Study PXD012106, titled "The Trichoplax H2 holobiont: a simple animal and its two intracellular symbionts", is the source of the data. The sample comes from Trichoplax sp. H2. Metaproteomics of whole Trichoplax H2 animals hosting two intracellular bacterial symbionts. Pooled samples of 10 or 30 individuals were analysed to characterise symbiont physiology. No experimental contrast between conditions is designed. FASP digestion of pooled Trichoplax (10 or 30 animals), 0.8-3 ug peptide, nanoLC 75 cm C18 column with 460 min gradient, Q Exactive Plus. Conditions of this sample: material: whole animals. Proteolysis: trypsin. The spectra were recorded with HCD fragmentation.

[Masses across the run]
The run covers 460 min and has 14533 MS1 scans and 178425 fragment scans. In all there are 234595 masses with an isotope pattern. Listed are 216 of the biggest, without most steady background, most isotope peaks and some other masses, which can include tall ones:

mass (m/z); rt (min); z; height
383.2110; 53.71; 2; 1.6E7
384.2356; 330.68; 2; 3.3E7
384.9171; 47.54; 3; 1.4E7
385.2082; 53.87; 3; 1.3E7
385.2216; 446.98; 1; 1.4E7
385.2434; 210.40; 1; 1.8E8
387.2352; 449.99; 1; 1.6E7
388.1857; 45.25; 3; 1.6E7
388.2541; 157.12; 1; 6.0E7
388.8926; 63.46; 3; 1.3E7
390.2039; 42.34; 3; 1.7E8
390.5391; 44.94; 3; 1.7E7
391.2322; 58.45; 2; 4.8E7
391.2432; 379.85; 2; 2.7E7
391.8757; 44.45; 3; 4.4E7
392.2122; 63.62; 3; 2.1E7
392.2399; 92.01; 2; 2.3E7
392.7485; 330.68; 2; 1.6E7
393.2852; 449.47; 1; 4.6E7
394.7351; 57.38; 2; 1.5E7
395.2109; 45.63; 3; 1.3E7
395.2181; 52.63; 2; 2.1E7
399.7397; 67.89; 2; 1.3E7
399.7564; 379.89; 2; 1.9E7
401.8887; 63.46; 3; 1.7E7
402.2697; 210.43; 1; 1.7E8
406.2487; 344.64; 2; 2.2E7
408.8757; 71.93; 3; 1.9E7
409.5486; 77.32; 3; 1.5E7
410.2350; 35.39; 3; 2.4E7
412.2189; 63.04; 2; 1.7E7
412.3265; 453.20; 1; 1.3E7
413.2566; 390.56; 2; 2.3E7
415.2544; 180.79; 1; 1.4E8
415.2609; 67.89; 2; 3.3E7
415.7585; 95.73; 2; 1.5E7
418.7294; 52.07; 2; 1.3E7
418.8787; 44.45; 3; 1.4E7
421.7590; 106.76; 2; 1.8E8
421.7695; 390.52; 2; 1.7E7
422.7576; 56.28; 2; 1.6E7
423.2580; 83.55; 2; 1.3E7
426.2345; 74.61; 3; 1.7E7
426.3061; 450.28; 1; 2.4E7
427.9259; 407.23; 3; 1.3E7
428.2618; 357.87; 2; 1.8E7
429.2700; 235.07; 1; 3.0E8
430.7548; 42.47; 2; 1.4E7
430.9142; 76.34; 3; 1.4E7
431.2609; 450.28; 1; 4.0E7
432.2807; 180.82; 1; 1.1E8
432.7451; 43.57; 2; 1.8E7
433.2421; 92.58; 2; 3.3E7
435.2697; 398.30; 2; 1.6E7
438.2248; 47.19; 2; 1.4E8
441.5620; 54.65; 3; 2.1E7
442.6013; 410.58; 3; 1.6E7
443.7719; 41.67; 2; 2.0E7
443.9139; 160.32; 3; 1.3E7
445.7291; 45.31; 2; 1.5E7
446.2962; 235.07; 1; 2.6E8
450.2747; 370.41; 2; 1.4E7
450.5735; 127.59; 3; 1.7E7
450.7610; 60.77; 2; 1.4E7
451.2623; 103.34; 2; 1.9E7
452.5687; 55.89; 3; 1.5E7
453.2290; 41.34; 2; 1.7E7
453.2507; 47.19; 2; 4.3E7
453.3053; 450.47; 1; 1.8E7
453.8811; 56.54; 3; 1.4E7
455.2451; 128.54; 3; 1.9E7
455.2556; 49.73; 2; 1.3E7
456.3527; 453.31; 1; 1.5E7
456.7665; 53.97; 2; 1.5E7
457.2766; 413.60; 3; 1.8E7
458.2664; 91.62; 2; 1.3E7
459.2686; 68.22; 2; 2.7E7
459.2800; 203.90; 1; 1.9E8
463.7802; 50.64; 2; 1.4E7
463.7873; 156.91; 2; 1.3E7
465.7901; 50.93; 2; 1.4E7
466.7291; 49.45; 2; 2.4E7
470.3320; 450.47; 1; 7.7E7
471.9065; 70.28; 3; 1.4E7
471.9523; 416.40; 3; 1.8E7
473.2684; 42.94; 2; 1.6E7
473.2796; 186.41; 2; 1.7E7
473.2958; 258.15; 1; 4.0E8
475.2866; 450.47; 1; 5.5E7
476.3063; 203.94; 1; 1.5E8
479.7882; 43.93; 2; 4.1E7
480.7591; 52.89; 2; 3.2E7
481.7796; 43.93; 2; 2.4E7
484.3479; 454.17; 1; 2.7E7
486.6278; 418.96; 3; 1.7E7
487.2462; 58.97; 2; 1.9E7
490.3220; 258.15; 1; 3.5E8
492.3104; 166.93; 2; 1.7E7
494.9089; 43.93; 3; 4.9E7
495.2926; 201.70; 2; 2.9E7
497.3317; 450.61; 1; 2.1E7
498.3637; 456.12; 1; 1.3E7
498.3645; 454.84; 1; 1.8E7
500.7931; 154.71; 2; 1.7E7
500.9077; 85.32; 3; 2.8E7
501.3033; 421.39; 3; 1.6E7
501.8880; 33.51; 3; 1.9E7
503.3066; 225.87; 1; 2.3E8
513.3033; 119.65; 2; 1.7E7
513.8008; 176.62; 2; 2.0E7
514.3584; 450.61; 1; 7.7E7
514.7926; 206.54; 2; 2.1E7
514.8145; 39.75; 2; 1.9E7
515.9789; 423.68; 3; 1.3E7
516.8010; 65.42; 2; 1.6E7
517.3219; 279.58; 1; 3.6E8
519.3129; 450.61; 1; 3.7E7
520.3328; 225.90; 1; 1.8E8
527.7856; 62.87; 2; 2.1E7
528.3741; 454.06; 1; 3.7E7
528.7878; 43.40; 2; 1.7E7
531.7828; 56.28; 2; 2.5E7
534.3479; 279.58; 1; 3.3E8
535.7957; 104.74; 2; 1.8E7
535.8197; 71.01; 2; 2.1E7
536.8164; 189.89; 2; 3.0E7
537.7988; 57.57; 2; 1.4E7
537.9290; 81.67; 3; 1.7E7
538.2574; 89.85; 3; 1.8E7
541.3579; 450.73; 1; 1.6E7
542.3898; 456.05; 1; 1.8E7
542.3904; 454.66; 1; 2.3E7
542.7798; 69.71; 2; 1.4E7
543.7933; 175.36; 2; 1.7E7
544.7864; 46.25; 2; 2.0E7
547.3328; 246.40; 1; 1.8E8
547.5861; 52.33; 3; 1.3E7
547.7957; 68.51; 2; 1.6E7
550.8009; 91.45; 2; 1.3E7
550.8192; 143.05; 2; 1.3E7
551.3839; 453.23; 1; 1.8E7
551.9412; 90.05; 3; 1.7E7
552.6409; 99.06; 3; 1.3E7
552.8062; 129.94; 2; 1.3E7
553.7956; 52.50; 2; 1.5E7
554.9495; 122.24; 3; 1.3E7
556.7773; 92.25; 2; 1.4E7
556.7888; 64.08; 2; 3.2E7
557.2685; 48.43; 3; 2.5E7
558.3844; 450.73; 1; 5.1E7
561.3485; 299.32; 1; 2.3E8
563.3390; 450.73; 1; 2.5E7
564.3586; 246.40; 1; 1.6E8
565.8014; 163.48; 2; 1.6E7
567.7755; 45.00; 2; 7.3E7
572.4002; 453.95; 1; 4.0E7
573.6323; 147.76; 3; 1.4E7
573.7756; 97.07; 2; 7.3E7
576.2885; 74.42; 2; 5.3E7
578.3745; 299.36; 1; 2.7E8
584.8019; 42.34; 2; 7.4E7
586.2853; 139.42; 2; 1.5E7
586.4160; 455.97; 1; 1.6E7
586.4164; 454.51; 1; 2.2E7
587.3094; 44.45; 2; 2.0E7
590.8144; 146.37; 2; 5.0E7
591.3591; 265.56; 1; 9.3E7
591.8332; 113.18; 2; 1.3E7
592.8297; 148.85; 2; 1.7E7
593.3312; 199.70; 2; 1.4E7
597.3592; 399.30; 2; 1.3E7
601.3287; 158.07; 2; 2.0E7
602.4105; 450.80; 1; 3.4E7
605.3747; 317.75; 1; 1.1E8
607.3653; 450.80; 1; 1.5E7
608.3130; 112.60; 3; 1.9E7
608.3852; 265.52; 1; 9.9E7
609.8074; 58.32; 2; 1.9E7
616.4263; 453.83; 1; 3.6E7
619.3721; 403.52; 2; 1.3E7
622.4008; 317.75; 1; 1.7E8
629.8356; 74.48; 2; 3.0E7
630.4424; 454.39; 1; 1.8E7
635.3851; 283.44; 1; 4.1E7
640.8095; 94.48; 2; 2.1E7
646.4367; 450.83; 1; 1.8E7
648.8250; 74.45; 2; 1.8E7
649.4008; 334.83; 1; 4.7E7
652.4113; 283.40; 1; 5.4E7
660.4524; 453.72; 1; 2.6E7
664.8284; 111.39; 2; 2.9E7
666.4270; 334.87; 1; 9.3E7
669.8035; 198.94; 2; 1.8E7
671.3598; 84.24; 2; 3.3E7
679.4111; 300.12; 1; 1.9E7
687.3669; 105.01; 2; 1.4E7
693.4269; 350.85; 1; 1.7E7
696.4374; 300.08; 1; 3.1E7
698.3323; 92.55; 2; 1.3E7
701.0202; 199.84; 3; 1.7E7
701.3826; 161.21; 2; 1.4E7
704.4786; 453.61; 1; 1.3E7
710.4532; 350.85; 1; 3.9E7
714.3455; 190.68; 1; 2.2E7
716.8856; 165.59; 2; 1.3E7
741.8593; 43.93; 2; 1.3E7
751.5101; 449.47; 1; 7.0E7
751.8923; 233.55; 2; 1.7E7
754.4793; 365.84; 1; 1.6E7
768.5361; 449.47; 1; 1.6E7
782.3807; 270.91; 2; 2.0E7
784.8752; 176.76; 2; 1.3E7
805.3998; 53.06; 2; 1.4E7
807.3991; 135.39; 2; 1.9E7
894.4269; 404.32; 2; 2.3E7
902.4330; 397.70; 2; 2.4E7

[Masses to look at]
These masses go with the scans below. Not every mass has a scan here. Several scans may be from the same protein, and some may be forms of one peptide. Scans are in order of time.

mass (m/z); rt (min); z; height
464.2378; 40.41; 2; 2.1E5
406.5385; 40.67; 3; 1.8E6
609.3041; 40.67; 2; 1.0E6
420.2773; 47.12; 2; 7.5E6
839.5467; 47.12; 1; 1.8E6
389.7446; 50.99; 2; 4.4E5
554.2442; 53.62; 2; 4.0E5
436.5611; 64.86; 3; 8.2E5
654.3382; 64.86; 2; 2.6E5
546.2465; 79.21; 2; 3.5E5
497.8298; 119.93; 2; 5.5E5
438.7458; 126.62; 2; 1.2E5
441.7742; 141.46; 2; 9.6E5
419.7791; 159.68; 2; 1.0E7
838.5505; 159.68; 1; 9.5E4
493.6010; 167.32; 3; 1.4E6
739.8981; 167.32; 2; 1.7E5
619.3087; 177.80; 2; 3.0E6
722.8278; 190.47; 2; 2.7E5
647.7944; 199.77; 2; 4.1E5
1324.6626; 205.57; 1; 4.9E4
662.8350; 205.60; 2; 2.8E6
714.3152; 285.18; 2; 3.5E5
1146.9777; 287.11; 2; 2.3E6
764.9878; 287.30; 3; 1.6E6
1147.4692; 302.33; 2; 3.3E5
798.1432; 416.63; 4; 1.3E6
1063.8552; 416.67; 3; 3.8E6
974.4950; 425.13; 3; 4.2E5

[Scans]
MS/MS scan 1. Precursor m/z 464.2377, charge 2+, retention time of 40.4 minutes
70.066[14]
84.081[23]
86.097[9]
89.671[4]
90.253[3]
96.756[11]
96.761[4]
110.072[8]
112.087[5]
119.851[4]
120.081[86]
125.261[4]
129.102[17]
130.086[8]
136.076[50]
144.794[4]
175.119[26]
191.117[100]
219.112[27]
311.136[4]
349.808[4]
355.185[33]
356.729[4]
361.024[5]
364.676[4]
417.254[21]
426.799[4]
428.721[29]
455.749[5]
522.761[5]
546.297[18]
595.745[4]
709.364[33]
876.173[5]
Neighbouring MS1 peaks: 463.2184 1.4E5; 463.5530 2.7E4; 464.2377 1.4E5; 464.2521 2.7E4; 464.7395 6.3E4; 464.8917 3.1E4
Top hit: AFYENKR (confidence 99%)
Annotated peaks: 84.081 (immonium K-NH3); 112.087 (immonium R-NH3); 120.081 (immonium F); 136.076 (immonium Y); 175.119 (y1); 191.117 (a2); 219.112 (b2); 311.136 (internal-FY); 355.185 (y5 2+); 417.254 (y3); 428.721 (y6 2+); 546.297 (y4); 709.364 (y5)

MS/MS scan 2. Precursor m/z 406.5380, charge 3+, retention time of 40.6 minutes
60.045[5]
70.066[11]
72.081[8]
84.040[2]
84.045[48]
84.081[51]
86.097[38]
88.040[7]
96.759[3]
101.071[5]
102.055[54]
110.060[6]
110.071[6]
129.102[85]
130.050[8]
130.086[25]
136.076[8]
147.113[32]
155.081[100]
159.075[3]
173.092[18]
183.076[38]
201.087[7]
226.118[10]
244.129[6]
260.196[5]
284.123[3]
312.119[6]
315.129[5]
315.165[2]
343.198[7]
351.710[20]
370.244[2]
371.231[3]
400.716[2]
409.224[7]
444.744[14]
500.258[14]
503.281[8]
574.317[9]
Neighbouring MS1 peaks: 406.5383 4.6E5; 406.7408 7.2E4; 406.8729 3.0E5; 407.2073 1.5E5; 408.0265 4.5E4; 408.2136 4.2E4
Top hit: EAEADKADQLK (confidence 99%)
Annotated peaks: 84.045 (immonium E-H2O); 84.081 (immonium K-NH3); 86.097 (immonium L/I); 88.040 (immonium D); 101.071 (immonium Q); 102.055 (a1); 129.102 (y1-H2O); 130.086 (y1-NH3); 147.113 (y1); 173.092 (a2); 183.076 (b2-H2O); 201.087 (b2); 244.129 (internal-DK); 260.196 (y2); 312.119 (b3-H2O); 315.129 (internal-ADQ); 315.165 (internal-ADK); 343.198 (y6-NH3 2+); 351.710 (y6 2+); 370.244 (y3-H2O); 371.231 (y3-NH3); 409.224 (y7 2+); 444.744 (y8 2+); 500.258 (y9-H2O 2+); 503.281 (y4); 574.317 (y5)

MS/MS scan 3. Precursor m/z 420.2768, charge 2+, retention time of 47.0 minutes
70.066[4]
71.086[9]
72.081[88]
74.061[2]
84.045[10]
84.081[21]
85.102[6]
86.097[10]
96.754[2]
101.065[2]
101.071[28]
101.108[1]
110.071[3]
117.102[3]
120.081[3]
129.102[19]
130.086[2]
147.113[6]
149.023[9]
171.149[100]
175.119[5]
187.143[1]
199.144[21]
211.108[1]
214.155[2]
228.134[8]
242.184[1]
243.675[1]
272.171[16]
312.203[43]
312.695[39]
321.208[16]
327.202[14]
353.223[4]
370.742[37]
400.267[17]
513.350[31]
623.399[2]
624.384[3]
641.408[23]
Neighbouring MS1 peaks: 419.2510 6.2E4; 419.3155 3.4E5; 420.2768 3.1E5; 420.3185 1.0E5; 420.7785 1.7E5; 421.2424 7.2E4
Top hit: VVQLKPR (confidence 99%)
Annotated peaks: 70.066 (immonium P); 72.081 (immonium V); 84.045 (immonium Q-NH3); 84.081 (immonium K-NH3); 86.097 (immonium L/I); 101.071 (immonium Q); 101.108 (immonium K); 171.149 (a2); 175.119 (y1); 199.144 (b2); 228.134 (internal-VQ); 242.184 (internal-LK); 272.171 (y2); 312.695 (y5-NH3 2+); 321.208 (y5 2+); 327.202 (b3); 370.742 (y6 2+); 400.267 (y3); 513.350 (y4); 624.384 (y5-NH3); 641.408 (y5)

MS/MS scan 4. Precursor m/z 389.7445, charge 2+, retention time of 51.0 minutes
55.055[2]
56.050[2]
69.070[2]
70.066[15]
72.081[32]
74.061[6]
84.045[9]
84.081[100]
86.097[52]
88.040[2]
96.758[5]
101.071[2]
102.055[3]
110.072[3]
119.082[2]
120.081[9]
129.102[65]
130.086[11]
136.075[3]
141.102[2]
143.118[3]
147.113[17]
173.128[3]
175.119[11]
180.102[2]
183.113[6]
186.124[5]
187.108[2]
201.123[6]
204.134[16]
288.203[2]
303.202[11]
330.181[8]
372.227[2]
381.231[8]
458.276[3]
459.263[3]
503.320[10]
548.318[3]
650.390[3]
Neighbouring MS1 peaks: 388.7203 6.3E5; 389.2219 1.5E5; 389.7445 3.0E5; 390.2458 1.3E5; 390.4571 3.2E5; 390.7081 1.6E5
Top hit: KFTVVGK (confidence 99%)
Annotated peaks: 72.081 (immonium V); 74.061 (immonium T); 84.081 (immonium K-NH3); 120.081 (immonium F); 129.102 (y1-H2O); 130.086 (y1-NH3); 147.113 (y1); 186.124 (y2-H2O); 187.108 (y2-NH3); 204.134 (y2); 303.202 (y3); 381.231 (parent-NH3 2+); 458.276 (b4-H2O); 459.263 (b4-NH3); 503.320 (y5); 650.390 (y6)

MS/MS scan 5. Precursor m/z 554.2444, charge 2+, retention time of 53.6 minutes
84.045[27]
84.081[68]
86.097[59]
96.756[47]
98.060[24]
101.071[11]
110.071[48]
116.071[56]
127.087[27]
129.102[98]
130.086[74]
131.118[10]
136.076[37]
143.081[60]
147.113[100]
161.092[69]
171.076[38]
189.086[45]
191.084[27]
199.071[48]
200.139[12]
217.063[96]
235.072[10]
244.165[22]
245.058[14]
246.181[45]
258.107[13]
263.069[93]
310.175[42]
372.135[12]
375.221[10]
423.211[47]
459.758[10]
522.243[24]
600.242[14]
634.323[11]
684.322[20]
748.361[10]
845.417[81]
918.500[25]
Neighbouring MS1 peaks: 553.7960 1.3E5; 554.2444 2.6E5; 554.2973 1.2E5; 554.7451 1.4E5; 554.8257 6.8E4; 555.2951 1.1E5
Top hit: M(ox)DPNC(cam)VEVK (confidence 99%)
Annotated peaks: 84.045 (immonium E-H2O); 84.081 (immonium K-NH3); 129.102 (y1-H2O); 130.086 (y1-NH3); 147.113 (y1); 199.071 (b2-CH4SO); 235.072 (a2); 245.058 (b2-H2O); 246.181 (y2); 263.069 (b2); 372.135 (internal-PNC(cam)); 375.221 (y3); 423.211 (y7 2+); 522.243 (parent-CH4SO 2+); 600.242 (internal-PNC(cam)VE); 634.323 (y5); 748.361 (y6); 845.417 (y7)

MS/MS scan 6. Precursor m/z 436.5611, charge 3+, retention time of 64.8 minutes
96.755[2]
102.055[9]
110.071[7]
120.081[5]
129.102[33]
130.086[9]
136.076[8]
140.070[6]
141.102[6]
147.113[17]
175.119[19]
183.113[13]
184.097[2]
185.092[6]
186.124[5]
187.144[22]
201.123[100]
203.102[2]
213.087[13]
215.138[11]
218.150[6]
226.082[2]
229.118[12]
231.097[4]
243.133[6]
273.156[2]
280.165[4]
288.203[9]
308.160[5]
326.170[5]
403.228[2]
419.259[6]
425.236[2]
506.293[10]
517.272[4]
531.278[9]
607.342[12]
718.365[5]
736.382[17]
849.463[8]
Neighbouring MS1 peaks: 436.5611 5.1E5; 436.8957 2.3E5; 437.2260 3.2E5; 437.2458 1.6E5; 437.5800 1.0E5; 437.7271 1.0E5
Top hit: DLETIETSSGKK (confidence 99%)
Annotated peaks: 102.055 (immonium E); 129.102 (y1-H2O); 130.086 (y1-NH3); 147.113 (y1); 186.124 (internal-GK); 187.144 (internal-TI-CO); 201.123 (a2); 203.102 (internal-ET-CO); 213.087 (internal-ET-H2O); 215.138 (internal-TI); 229.118 (b2); 231.097 (internal-ET); 243.133 (internal-LE); 273.156 (internal-SGK); 419.259 (y4); 425.236 (y8 2+); 506.293 (y5); 531.278 (y10-H2O 2+); 607.342 (y6); 718.365 (y7-H2O); 736.382 (y7); 849.463 (y8)

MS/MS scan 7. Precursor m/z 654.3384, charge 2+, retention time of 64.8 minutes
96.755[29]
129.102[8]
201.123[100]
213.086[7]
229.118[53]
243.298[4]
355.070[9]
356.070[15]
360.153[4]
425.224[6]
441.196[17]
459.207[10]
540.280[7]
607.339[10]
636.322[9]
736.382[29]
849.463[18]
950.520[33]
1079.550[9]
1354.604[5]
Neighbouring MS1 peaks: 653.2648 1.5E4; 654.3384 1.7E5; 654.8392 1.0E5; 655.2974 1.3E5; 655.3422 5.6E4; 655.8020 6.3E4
The same neutral mass as scan 6, in a different charge state and at about the same time. The peaks in common include that scan's b2, y6, y7 and y8.
Top hit: DLETIETSSGKK (confidence 90%)
Annotated peaks: 129.102 (y1-H2O); 201.123 (a2); 229.118 (b2); 441.196 (b4-H2O); 459.207 (b4); 540.280 (y10 2+); 607.339 (y6); 736.382 (y7); 849.463 (y8); 950.520 (y9); 1079.550 (y10)

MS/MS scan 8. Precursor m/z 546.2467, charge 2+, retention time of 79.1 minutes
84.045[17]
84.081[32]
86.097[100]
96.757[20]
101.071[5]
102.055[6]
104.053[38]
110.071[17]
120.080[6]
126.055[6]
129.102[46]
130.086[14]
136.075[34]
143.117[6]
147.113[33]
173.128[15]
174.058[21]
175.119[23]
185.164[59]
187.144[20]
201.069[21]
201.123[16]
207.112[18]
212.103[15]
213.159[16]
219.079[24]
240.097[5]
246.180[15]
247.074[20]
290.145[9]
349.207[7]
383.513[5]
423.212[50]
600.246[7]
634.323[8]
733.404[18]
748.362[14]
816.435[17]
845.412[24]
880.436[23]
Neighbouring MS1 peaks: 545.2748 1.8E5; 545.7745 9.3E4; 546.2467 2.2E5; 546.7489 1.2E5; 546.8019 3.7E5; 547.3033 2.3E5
Against scan 5, this peptide measures about 16.00 Da lighter. Recurring here: that scan's y1, y2, y5, y6, y7 and y7 2+. Shifted by that mass: scan 5's b2 to 247.074.
Top hit: MDPNC(cam)VEVK (confidence 99%)
Annotated peaks: 84.045 (immonium E-H2O); 84.081 (immonium K-NH3); 102.055 (immonium E); 104.053 (immonium M); 129.102 (y1-H2O); 130.086 (y1-NH3); 147.113 (y1); 219.079 (a2); 246.180 (y2); 247.074 (b2); 423.212 (y7 2+); 600.246 (internal-PNC(cam)VE); 634.323 (y5); 748.362 (y6); 845.412 (y7)

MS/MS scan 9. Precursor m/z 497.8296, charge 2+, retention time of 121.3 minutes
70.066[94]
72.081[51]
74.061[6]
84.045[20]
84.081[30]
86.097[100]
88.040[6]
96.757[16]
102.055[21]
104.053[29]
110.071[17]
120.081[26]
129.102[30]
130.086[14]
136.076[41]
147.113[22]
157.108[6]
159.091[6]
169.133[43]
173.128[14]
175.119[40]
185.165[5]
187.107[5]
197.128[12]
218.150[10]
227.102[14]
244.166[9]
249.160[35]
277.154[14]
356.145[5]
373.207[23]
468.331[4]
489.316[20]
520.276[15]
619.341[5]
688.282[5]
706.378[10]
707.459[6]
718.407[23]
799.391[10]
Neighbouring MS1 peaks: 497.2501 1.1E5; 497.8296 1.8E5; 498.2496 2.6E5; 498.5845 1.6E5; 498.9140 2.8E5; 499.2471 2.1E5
Top hit: RLVVPAALR (confidence 90%)
Annotated peaks: 70.066 (immonium P); 72.081 (immonium V); 86.097 (immonium L/I); 157.108 (y1-H2O); 175.119 (y1); 468.331 (b4); 489.316 (parent-NH3 2+); 707.459 (b7)
Likely interfering peptide: KATPEEMSVFPEK (3+, m/z 498.25): 147.113 (y1); 373.207 (y3); 520.276 (y4); 619.341 (y5); 706.378 (y6)

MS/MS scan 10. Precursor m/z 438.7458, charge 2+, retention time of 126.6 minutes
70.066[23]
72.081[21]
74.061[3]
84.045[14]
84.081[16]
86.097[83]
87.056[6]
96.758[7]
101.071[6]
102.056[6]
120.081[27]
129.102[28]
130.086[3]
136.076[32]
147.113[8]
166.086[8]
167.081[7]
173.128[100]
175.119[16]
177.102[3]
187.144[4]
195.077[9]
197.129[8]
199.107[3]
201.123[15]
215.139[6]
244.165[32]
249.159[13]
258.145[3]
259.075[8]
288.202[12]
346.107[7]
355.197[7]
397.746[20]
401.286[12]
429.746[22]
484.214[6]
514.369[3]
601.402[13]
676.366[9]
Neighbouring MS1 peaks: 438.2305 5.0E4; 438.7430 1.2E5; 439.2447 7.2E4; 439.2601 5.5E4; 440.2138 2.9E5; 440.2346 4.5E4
Top hit: SLGFVEPK (confidence 95%)
Annotated peaks: 70.066 (immonium P); 72.081 (immonium V); 84.045 (immonium E-H2O); 84.081 (immonium K-NH3); 86.097 (immonium L/I); 102.056 (immonium E); 120.081 (immonium F); 129.102 (y1-H2O); 130.086 (y1-NH3); 147.113 (y1); 173.128 (a2); 201.123 (b2); 244.165 (y2); 258.145 (b3); 355.197 (y3-H2O); 676.366 (y6)

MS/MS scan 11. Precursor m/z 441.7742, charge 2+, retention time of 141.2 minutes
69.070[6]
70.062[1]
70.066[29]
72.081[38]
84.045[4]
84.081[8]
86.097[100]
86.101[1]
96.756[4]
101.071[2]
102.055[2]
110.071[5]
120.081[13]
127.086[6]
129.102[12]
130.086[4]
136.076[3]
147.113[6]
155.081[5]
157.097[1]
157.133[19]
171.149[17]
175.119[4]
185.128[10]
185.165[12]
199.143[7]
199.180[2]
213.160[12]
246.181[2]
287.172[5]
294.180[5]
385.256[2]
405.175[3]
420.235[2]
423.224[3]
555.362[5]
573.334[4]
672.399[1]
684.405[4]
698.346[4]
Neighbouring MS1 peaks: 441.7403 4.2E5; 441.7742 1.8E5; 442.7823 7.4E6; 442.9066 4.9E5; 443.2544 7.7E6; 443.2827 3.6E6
Top hit: VVEGLPLR (confidence 90%)
Annotated peaks: 70.066 (immonium P); 72.081 (immonium V); 84.045 (immonium E-H2O); 86.097 (immonium L/I); 102.055 (immonium E); 171.149 (a2); 175.119 (y1); 199.143 (b2); 385.256 (y3); 555.362 (y5); 684.405 (y6)

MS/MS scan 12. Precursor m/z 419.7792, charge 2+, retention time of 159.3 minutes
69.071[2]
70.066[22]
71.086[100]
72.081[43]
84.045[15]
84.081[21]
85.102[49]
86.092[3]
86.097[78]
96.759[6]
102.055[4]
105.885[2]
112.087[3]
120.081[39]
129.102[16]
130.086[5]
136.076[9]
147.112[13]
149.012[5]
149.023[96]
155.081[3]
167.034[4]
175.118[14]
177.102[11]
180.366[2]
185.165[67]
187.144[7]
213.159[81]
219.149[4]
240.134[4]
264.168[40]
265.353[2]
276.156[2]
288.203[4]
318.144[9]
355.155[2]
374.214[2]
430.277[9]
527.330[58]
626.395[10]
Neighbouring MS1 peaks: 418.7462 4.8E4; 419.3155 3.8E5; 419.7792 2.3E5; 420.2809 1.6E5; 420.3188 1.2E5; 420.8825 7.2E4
Top hit: LVVPAALR (confidence 99%)
Annotated peaks: 70.066 (immonium P); 72.081 (immonium V); 86.097 (immonium L/I); 112.087 (immonium R-NH3); 175.118 (y1); 185.165 (a2); 213.159 (b2); 240.134 (internal-PAA); 264.168 (y5 2+); 288.203 (y2); 430.277 (y4); 527.330 (y5); 626.395 (y6)

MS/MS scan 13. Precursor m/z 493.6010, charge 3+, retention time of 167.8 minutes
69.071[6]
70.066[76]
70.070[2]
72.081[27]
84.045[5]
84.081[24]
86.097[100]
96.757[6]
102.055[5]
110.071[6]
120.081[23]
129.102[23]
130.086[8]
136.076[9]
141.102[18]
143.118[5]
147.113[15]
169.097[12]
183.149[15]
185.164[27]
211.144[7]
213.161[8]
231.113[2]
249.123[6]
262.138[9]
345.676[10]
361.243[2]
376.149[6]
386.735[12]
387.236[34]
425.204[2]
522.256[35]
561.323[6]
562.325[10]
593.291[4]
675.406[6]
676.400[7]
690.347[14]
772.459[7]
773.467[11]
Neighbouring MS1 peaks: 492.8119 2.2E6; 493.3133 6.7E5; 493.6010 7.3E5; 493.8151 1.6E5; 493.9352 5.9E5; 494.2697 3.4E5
Top hit: LKTFEGIPAPYDK (confidence 99%)
Annotated peaks: 70.066 (immonium P); 84.045 (immonium E-H2O); 84.081 (immonium K-NH3); 86.097 (immonium L/I); 102.055 (immonium E); 120.081 (immonium F); 129.102 (y1-H2O); 130.086 (y1-NH3); 136.076 (immonium Y); 141.102 (internal-PA-CO); 147.113 (y1); 169.097 (internal-PA); 183.149 (internal-IP-CO); 211.144 (internal-IP); 231.113 (internal-TF-H2O); 249.123 (internal-TF); 262.138 (y2); 345.676 (y6 2+); 376.149 (internal-PYD); 425.204 (y3); 522.256 (y4); 593.291 (y5); 690.347 (y6)

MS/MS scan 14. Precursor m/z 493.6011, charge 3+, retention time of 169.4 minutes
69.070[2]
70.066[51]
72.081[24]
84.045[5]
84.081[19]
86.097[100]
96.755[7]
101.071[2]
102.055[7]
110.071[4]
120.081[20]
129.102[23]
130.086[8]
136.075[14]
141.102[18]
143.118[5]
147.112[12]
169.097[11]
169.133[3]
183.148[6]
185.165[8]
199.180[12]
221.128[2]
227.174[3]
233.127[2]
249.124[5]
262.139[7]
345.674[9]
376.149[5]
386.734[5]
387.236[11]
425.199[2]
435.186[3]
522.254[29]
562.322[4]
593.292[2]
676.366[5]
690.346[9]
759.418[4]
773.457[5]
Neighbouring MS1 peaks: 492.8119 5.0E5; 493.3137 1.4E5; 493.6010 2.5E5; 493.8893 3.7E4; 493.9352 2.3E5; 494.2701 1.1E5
Same precursor as scan 13, but 2 min later. The peaks in common include scan 13's y1, y2, y3, y4, y5, y6 and y6 2+.
Top hit: LKTFEGIPAPYDK (confidence 99%)
Annotated peaks: 70.066 (immonium P); 84.045 (immonium E-H2O); 84.081 (immonium K-NH3); 86.097 (immonium L/I); 102.055 (immonium E); 120.081 (immonium F); 129.102 (y1-H2O); 130.086 (y1-NH3); 136.075 (immonium Y); 141.102 (internal-PA-CO); 147.112 (y1); 169.097 (internal-PA); 221.128 (internal-TF-CO); 249.124 (internal-TF); 262.139 (y2); 345.674 (y6 2+); 376.149 (internal-PYD); 425.199 (y3); 435.186 (internal-TFEG); 522.254 (y4); 593.292 (y5); 676.366 (b6); 690.346 (y6)

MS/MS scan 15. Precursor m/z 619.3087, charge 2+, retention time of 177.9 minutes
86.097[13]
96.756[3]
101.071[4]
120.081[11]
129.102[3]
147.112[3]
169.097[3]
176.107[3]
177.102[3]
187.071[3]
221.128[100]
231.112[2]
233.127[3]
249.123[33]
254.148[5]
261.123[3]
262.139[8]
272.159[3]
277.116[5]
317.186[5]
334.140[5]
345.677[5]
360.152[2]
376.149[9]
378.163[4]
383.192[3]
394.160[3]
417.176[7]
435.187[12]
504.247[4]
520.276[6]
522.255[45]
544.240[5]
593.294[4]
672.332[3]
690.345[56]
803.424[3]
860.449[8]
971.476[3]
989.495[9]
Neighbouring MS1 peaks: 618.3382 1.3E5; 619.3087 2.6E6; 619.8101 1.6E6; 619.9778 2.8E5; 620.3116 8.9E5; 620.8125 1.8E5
Against scan 13, this peptide measures about 241.18 Da lighter. Recurring here: scan 13's y1, y2, y4, y5, y6 and y6 2+.
Top hit: TFEGIPAPYDK (confidence 99%)
Annotated peaks: 86.097 (immonium L/I); 120.081 (immonium F); 129.102 (y1-H2O); 147.112 (y1); 169.097 (internal-PA); 187.071 (internal-EG); 221.128 (a2); 231.112 (b2-H2O); 233.127 (internal-PY-CO); 249.123 (b2); 261.123 (internal-PY); 262.139 (y2); 277.116 (internal-FE); 334.140 (internal-FEG); 345.677 (y6 2+); 360.152 (b3-H2O); 376.149 (internal-PYD); 378.163 (b3); 417.176 (b4-H2O); 435.187 (b4); 504.247 (y4-H2O); 522.255 (y4); 544.240 (internal-PAPYD); 593.294 (y5); 672.332 (y6-H2O); 690.345 (y6); 803.424 (y7); 860.449 (y8); 971.476 (y9-H2O); 989.495 (y9)

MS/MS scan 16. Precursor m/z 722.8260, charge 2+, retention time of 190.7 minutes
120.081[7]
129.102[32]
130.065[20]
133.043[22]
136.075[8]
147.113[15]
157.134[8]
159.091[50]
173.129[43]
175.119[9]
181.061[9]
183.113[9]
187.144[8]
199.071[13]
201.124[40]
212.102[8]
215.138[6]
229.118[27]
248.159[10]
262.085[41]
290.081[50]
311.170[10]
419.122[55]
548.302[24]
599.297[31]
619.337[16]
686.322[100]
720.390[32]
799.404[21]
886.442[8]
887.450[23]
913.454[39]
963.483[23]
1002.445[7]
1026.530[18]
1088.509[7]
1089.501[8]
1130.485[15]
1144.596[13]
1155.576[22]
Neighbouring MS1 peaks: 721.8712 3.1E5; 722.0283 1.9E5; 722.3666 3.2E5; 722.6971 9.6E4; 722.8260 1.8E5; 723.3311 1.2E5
Top hit: C(cam)EELNISGGFYR (confidence 90%)
Annotated peaks: 120.081 (immonium F); 133.043 (a1); 136.075 (immonium Y); 173.129 (internal-IS-CO); 175.119 (y1); 183.113 (internal-IS-H2O); 201.124 (internal-IS); 262.085 (a2); 290.081 (b2); 419.122 (b3); 599.297 (y5); 686.322 (y6); 799.404 (y7); 913.454 (y8); 1026.530 (y9); 1155.576 (y10)
Likely interfering peptide: VSDKIEC(cam)AANLGWTAGTAATK (3+, m/z 722.03): 147.113 (y1); 248.159 (y2); 548.302 (y6); 619.337 (y7); 720.390 (y8); 963.483 (y10)

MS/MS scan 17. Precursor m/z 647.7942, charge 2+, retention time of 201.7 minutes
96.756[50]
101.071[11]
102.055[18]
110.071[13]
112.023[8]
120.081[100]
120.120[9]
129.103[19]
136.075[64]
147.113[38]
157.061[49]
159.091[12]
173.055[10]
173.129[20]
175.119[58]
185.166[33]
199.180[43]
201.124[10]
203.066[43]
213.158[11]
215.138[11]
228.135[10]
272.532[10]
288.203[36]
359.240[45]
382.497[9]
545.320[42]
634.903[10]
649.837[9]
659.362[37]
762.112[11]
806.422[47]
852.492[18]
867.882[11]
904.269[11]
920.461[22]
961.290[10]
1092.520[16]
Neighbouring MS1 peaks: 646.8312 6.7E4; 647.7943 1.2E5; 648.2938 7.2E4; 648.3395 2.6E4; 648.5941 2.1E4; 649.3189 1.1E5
Top hit: SDGDNFNWALR (confidence 99%)
Annotated peaks: 120.081 (immonium F); 159.091 (immonium W); 173.055 (internal-DG); 175.119 (y1); 203.066 (b2); 288.203 (y2); 359.240 (y3); 545.320 (y4); 659.362 (y5); 806.422 (y6); 1092.520 (y9)

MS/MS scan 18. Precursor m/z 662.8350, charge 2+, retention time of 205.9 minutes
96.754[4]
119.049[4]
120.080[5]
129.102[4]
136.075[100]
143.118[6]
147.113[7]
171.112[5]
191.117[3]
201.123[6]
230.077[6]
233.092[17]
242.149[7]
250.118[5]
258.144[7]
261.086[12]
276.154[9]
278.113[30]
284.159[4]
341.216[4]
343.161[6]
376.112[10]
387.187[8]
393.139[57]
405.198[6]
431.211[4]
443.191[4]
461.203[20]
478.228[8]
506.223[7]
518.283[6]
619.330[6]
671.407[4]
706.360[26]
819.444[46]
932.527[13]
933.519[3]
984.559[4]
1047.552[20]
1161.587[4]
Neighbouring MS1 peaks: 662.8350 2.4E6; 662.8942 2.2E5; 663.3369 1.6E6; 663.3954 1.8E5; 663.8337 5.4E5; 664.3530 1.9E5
Top hit: YNDIISTLEEK (confidence 99%)
Annotated peaks: 129.102 (y1-H2O); 136.075 (immonium Y); 147.113 (y1); 201.123 (internal-IS); 230.077 (internal-ND); 250.118 (a2); 258.144 (y2-H2O); 261.086 (b2-NH3); 276.154 (y2); 278.113 (b2); 343.161 (internal-NDI); 376.112 (b3-NH3); 387.187 (y3-H2O); 393.139 (b3); 405.198 (y3); 431.211 (internal-STLE); 478.228 (a4); 506.223 (b4); 518.283 (y4); 619.330 (y5); 706.360 (y6); 819.444 (y7); 932.527 (y8); 1047.552 (y9); 1161.587 (y10)

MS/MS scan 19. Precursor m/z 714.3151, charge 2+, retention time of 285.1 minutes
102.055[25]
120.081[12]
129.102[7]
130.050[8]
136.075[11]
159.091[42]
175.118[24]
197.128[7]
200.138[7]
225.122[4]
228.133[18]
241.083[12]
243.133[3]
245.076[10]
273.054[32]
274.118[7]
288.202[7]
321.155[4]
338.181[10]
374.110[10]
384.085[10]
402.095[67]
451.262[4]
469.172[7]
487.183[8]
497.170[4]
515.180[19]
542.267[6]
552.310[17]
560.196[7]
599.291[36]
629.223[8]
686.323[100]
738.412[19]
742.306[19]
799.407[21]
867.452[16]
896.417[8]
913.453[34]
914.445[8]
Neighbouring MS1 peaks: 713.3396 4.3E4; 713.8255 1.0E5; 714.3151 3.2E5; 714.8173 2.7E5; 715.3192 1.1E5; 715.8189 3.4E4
Relative to scan 16, the neutral mass is about 17.02 Da lighter. The peaks in common include that scan's y1, y5, y6, y7 and y8. Shifted by that mass: scan 16's b2 to 273.054, b3 to 402.095.
Top hit: C(pyrocam)EELNISGGFYR (confidence 75%)
Annotated peaks: 102.055 (immonium E); 120.081 (immonium F); 136.075 (immonium Y); 175.118 (y1); 200.138 (internal-LN-CO); 225.122 (internal-EL-H2O); 228.133 (internal-LN); 243.133 (internal-EL); 273.054 (b2); 321.155 (y2-NH3); 338.181 (y2); 384.085 (b3-H2O); 402.095 (b3); 487.183 (a4); 497.170 (b4-H2O); 515.180 (b4); 542.267 (y4); 599.291 (y5); 629.223 (b5); 686.323 (y6); 742.306 (b6); 799.407 (y7); 896.417 (y8-NH3); 913.453 (y8)

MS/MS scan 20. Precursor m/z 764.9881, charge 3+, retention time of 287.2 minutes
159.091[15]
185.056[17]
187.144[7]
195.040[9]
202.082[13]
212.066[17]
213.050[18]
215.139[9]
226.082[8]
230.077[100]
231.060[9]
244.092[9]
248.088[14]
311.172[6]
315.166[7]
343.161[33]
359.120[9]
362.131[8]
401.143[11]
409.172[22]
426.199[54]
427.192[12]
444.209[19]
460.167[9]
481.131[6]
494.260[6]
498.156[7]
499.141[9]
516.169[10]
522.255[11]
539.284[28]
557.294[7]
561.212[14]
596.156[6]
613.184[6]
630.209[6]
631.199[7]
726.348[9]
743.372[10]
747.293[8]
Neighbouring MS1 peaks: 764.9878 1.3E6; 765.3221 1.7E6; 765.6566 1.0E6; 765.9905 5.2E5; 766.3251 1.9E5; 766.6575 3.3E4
Top hit: DNLTLWTTDNEVENDGNNDN (confidence 90%)
Annotated peaks: 159.091 (immonium W); 187.144 (internal-LT-CO); 202.082 (a2); 212.066 (b2-H2O); 213.050 (b2-NH3); 215.139 (internal-LT); 226.082 (internal-NE-H2O); 230.077 (b2); 231.060 (y2-NH3); 244.092 (internal-NE); 248.088 (y2); 315.166 (a3); 343.161 (b3); 359.120 (internal-DNE); 362.131 (y3); 401.143 (internal-NDGN); 426.199 (b4-H2O); 444.209 (b4); 460.167 (internal-TDNE); 516.169 (y5-NH3); 539.284 (b5-H2O); 557.294 (b5); 630.209 (y6-H2O); 631.199 (y6-NH3); 726.348 (b6-NH3); 743.372 (b6)

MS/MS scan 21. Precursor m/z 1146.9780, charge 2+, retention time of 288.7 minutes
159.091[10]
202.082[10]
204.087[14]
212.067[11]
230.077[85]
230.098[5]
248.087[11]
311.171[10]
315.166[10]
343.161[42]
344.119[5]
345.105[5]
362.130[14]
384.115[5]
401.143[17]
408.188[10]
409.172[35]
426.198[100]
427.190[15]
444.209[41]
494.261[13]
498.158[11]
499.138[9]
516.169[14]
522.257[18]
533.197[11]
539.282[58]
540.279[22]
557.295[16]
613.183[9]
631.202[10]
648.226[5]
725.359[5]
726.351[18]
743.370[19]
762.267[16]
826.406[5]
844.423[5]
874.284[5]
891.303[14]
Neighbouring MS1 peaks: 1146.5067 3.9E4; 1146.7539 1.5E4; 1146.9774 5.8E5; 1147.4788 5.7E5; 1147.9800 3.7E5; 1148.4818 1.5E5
The same neutral mass as scan 20, at another charge, but 2 min later. The peaks in common include that scan's b2, b3, b4, b5, b6, y2 and y3.
Top hit: DNLTLWTTDNEVENDGNNDN (confidence 99%)
Annotated peaks: 159.091 (immonium W); 202.082 (a2); 212.067 (b2-H2O); 230.077 (b2); 248.087 (y2); 315.166 (a3); 343.161 (b3); 344.119 (y3-H2O); 345.105 (y3-NH3); 362.130 (y3); 401.143 (internal-NDGN); 426.198 (b4-H2O); 427.190 (b4-NH3); 444.209 (b4); 516.169 (y5-NH3); 533.197 (y5); 539.282 (b5-H2O); 557.295 (b5); 631.202 (y6-NH3); 648.226 (y6); 725.359 (b6-H2O); 726.351 (b6-NH3); 743.370 (b6); 762.267 (y7); 826.406 (b7-H2O); 844.423 (b7); 874.284 (y8-NH3); 891.303 (y8)

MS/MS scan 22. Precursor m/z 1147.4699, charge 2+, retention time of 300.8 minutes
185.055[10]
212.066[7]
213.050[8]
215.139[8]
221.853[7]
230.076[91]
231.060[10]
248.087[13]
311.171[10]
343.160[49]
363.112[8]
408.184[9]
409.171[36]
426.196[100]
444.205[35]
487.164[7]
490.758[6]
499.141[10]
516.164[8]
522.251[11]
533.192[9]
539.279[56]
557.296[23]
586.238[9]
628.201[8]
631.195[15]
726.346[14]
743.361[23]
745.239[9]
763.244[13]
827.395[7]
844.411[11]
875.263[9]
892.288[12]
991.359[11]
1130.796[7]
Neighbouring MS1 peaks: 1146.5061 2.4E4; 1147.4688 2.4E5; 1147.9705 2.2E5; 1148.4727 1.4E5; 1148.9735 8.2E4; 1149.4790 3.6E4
Top hit: DNLTLWTTDNEVEN(deam)DGNNDN (confidence 50%) or DNLTLWTTDNEVENDGNN(deam)DN (confidence 35%) or DNLTLWTTDNEVENDGN(deam)NDN (confidence 10%)
Positional isomers that this scan does not fully resolve.
Annotated peaks under the best match: 212.066 (b2-H2O); 213.050 (b2-NH3); 215.139 (internal-LT); 230.076 (b2); 231.060 (y2-NH3); 248.087 (y2); 343.160 (b3); 426.196 (b4-H2O); 444.205 (b4); 516.164 (y5-NH3); 533.192 (y5); 539.279 (b5-H2O); 557.296 (b5); 631.195 (y6-NH3); 726.346 (b6-NH3); 743.361 (b6); 745.239 (y7-H2O); 763.244 (y7); 827.395 (b7-NH3); 844.411 (b7); 875.263 (y8-NH3); 892.288 (y8); 991.359 (y9)

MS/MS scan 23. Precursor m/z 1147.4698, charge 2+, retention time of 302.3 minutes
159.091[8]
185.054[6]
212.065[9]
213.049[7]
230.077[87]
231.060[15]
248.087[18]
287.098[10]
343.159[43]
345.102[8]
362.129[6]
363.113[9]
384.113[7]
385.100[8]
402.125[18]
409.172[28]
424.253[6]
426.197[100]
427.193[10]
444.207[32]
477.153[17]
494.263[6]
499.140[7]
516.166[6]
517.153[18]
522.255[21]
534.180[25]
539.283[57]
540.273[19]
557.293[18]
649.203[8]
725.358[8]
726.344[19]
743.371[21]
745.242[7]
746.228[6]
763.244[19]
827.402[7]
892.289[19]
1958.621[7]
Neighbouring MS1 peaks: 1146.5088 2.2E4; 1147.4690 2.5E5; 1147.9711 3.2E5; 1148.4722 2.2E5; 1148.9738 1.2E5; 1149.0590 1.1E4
Relative to scan 20, the neutral mass is about 0.98 Da heavier. Shared peaks include scan 20's b2, b3, b4, b5, b6, y2 and y3.
Top hit: DNLTLWTTDNEVENDGN(deam)NDN (confidence 60%) or DNLTLWTTDNEVENDGNN(deam)DN (confidence 35%)
Positional isomers that this scan does not fully resolve.
Annotated peaks under the best match: 159.091 (immonium W); 212.065 (b2-H2O); 213.049 (b2-NH3); 230.077 (b2); 231.060 (y2-NH3); 248.087 (y2); 287.098 (internal-NDG); 343.159 (b3); 345.102 (y3-NH3); 362.129 (y3); 402.125 (internal-NDGN(deam)); 426.197 (b4-H2O); 444.207 (b4); 477.153 (y4); 516.166 (y5-H2O); 517.153 (y5-NH3); 534.180 (y5); 539.283 (b5-H2O); 557.293 (b5); 649.203 (y6); 725.358 (b6-H2O); 726.344 (b6-NH3); 743.371 (b6); 745.242 (y7-H2O); 763.244 (y7); 892.289 (y8)

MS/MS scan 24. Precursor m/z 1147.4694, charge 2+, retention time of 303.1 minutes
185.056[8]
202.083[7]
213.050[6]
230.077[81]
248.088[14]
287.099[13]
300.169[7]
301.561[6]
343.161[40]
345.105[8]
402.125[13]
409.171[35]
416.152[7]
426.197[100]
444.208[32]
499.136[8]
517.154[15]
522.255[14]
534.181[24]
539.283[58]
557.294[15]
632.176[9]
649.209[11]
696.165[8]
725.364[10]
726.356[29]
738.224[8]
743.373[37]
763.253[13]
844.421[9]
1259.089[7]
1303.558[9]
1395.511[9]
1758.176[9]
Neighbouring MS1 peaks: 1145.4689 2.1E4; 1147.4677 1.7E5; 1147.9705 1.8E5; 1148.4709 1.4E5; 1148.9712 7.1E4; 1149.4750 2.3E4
Top hit: DNLTLWTTDNEVENDGN(deam)NDN (confidence 50%) or DNLTLWTTDNEVENDGNN(deam)DN (confidence 50%)
Positional isomers that this scan does not fully resolve.
Annotated peaks under the best match: 202.083 (a2); 213.050 (b2-NH3); 230.077 (b2); 248.088 (y2); 287.099 (internal-NDG); 300.169 (internal-LW); 343.161 (b3); 345.105 (y3-NH3); 402.125 (internal-NDGN(deam)); 426.197 (b4-H2O); 444.208 (b4); 517.154 (y5-NH3); 534.181 (y5); 539.283 (b5-H2O); 557.294 (b5); 632.176 (y6-NH3); 649.209 (y6); 725.364 (b6-H2O); 726.356 (b6-NH3); 743.373 (b6); 763.253 (y7); 844.421 (b7); 1303.558 (b11)

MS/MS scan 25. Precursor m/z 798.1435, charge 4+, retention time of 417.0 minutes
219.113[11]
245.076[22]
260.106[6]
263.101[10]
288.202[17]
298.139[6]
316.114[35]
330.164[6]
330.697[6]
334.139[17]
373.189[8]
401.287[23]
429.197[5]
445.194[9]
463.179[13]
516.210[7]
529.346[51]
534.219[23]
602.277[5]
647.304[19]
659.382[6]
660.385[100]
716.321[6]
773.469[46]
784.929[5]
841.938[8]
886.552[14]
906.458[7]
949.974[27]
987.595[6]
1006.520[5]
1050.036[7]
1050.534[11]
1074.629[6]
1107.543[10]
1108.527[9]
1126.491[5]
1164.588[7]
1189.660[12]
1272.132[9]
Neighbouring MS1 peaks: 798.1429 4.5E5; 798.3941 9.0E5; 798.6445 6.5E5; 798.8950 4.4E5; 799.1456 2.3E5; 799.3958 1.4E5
Top hit: AFDEAISELDSLSEDSYKDSTLIMQLLR (confidence 99%)
Annotated peaks: 219.113 (b2); 245.076 (internal-DE); 260.106 (internal-MQ); 263.101 (internal-FD); 288.202 (y2); 316.114 (internal-DEA); 330.164 (internal-ISE); 330.697 (y5 2+); 334.139 (b3); 373.189 (internal-IMQ); 401.287 (y3); 429.197 (internal-DEAI); 445.194 (internal-SELD); 463.179 (b4); 516.210 (b5-H2O); 529.346 (y4); 534.219 (b5); 647.304 (b6); 659.382 (y11 2+); 660.385 (y5); 716.321 (b7-H2O); 773.469 (y6); 841.938 (y14 2+); 886.552 (y7); 906.458 (y15 2+); 949.974 (y16 2+); 987.595 (y8); 1006.520 (y17 2+); 1050.036 (y18 2+); 1050.534 (y18 2+ isotope); 1074.629 (y9); 1107.543 (y19 2+); 1189.660 (y10); 1272.132 (y22 2+)

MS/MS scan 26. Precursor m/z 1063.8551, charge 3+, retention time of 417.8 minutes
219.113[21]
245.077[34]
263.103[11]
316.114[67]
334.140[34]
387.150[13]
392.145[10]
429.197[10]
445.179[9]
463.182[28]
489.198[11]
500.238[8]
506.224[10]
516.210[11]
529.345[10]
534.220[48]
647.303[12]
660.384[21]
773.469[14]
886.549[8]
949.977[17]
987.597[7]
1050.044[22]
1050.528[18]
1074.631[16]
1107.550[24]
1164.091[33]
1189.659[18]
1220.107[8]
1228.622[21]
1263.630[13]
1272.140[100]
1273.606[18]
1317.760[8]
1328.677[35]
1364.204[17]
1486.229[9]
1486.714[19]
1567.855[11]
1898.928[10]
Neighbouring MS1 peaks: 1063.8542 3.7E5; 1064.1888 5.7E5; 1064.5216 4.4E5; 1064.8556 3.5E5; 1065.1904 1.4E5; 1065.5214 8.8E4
Same neutral mass as scan 25, in a different charge state. Recurring here: that scan's y7, y8, y9, y10, y16 2+, y18 2+, y19 2+ and y22 2+.
Top hit: AFDEAISELDSLSEDSYKDSTLIMQLLR (confidence 99%)
Annotated peaks: 219.113 (b2); 245.077 (internal-DE); 263.103 (internal-FD); 316.114 (internal-DEA); 334.140 (b3); 392.145 (internal-FDE); 429.197 (internal-DEAI); 445.179 (b4-H2O); 463.182 (b4); 506.224 (a5); 516.210 (b5-H2O); 529.345 (y4); 534.220 (b5); 647.303 (b6); 660.384 (y5); 773.469 (y6); 886.549 (y7); 949.977 (y16 2+); 987.597 (y8); 1050.044 (y18 2+); 1074.631 (y9); 1107.550 (y19 2+); 1164.091 (y20 2+); 1189.659 (y10); 1220.107 (y21-NH3 2+); 1228.622 (y21 2+); 1263.630 (y22-NH3 2+); 1272.140 (y22 2+); 1273.606 (b12-H2O); 1317.760 (y11); 1328.677 (y23 2+); 1364.204 (y24 2+); 1486.229 (y26 2+); 1567.855 (y13); 1898.928 (y16)

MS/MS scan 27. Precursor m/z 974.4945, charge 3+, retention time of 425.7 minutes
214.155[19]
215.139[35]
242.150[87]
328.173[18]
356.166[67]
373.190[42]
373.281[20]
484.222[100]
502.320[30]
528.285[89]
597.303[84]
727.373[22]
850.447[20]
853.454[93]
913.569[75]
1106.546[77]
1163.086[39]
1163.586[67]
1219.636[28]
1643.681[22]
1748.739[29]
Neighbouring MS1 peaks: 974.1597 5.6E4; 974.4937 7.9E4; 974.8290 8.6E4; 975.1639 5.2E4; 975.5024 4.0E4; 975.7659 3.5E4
Top hit: (pyro)-QMLQILDTLDQWTEEIKPIDQPQR (confidence 90%)
Annotated peaks: 214.155 (internal-LQ-CO); 215.139 (internal-TL); 242.150 (internal-LQ); 328.173 (a3); 356.166 (b3); 373.190 (internal-MLQ); 484.222 (b4); 528.285 (y4); 597.303 (b5); 727.373 (y12 2+); 853.454 (y7); 1106.546 (y18 2+); 1163.086 (y19 2+); 1163.586 (y19 2+ isotope); 1219.636 (y20 2+)

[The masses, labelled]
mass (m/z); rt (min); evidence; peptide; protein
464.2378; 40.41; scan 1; AFYENKR; Large ribosomal subunit protein uL13 (B3RYA7)
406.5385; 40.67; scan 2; EAEADKADQLK; Large ribosomal subunit protein uL13 (B3RYA7)
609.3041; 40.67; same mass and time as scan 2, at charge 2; EAEADKADQLK; Large ribosomal subunit protein uL13 (B3RYA7)
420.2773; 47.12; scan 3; VVQLKPR; Large ribosomal subunit protein uL13 (B3RYA7)
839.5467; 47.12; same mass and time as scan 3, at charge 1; VVQLKPR; Large ribosomal subunit protein uL13 (B3RYA7)
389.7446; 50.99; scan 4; KFTVVGK; Large ribosomal subunit protein uL13 (B3RYA7)
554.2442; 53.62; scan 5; M(ox)DPNC(cam)VEVK; Uncharacterized protein (B3SAJ0)
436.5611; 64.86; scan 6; DLETIETSSGKK; Uncharacterized protein (B3SAJ0)
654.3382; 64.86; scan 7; DLETIETSSGKK; Uncharacterized protein (B3SAJ0)
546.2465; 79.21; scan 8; MDPNC(cam)VEVK; Uncharacterized protein (B3SAJ0)
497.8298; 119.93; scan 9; RLVVPAALR; Large ribosomal subunit protein uL13 (B3RYA7)
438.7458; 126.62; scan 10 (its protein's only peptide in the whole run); SLGFVEPK; Fe2OG dioxygenase domain-containing protein (B3RPN3) (rests on one peptide)
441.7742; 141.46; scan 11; VVEGLPLR; Uncharacterized protein (B3SAJ0)
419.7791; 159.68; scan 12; LVVPAALR; Large ribosomal subunit protein uL13 (B3RYA7)
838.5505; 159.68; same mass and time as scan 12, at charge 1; LVVPAALR; Large ribosomal subunit protein uL13 (B3RYA7)
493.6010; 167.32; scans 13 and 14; LKTFEGIPAPYDK; Large ribosomal subunit protein uL13 (B3RYA7)
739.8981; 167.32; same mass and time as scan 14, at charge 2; LKTFEGIPAPYDK; Large ribosomal subunit protein uL13 (B3RYA7)
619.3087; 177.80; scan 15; TFEGIPAPYDK; Large ribosomal subunit protein uL13 (B3RYA7)
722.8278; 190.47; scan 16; C(cam)EELNISGGFYR; Large ribosomal subunit protein uL13 (B3RYA7)
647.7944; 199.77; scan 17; SDGDNFNWALR; Uncharacterized protein (B3SAJ0)
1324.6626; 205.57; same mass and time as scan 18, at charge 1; YNDIISTLEEK; Large ribosomal subunit protein uL13 (B3RYA7)
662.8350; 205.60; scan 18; YNDIISTLEEK; Large ribosomal subunit protein uL13 (B3RYA7)
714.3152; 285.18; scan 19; C(pyrocam)EELNISGGFYR (uncertain); Large ribosomal subunit protein uL13 (B3RYA7), if the peptide is right
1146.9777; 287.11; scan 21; DNLTLWTTDNEVENDGNNDN; 14-3-3 domain-containing protein (B3S468)
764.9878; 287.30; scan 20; DNLTLWTTDNEVENDGNNDN; 14-3-3 domain-containing protein (B3S468)
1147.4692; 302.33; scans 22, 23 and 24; DNLTLWTTDNEVENDGN(deam)NDN (site uncertain); 14-3-3 domain-containing protein (B3S468)
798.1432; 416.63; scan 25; AFDEAISELDSLSEDSYKDSTLIMQLLR; 14-3-3 domain-containing protein (B3S468)
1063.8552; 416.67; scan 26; AFDEAISELDSLSEDSYKDSTLIMQLLR; 14-3-3 domain-containing protein (B3S468)
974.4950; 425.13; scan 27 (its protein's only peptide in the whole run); (pyro)-QMLQILDTLDQWTEEIKPIDQPQR; Serine/threonine-protein phosphatase 2A activator (B3RPB8) (rests on one peptide)

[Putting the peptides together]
- Scans 1, 2, 3, 4, 9, 12, 13, 14, 15, 16 and 18: 10 peptides of Large ribosomal subunit protein uL13 (TRIADDRAFT_36021, B3RYA7, Trichoplax adhaerens). These scans cover residues 38-49, 102-114, 117-132, 134-140, 149-159, 166-172 and 180-190 of its 202 residues. Scan 19 may belong here too.
- Scans 5, 6, 7, 8, 11 and 17: 4 peptides of Uncharacterized protein (TRIADDRAFT_32264, B3SAJ0, Trichoplax adhaerens). These scans cover residues 14-24, 62-69 and 292-312 of its 394 residues.
- Scans 20, 21, 22, 23, 24, 25 and 26: 2 peptides of 14-3-3 domain-containing protein (TRIADDRAFT_63361, B3S468, Trichoplax adhaerens). These scans cover residues 199-246 of its 246 residues.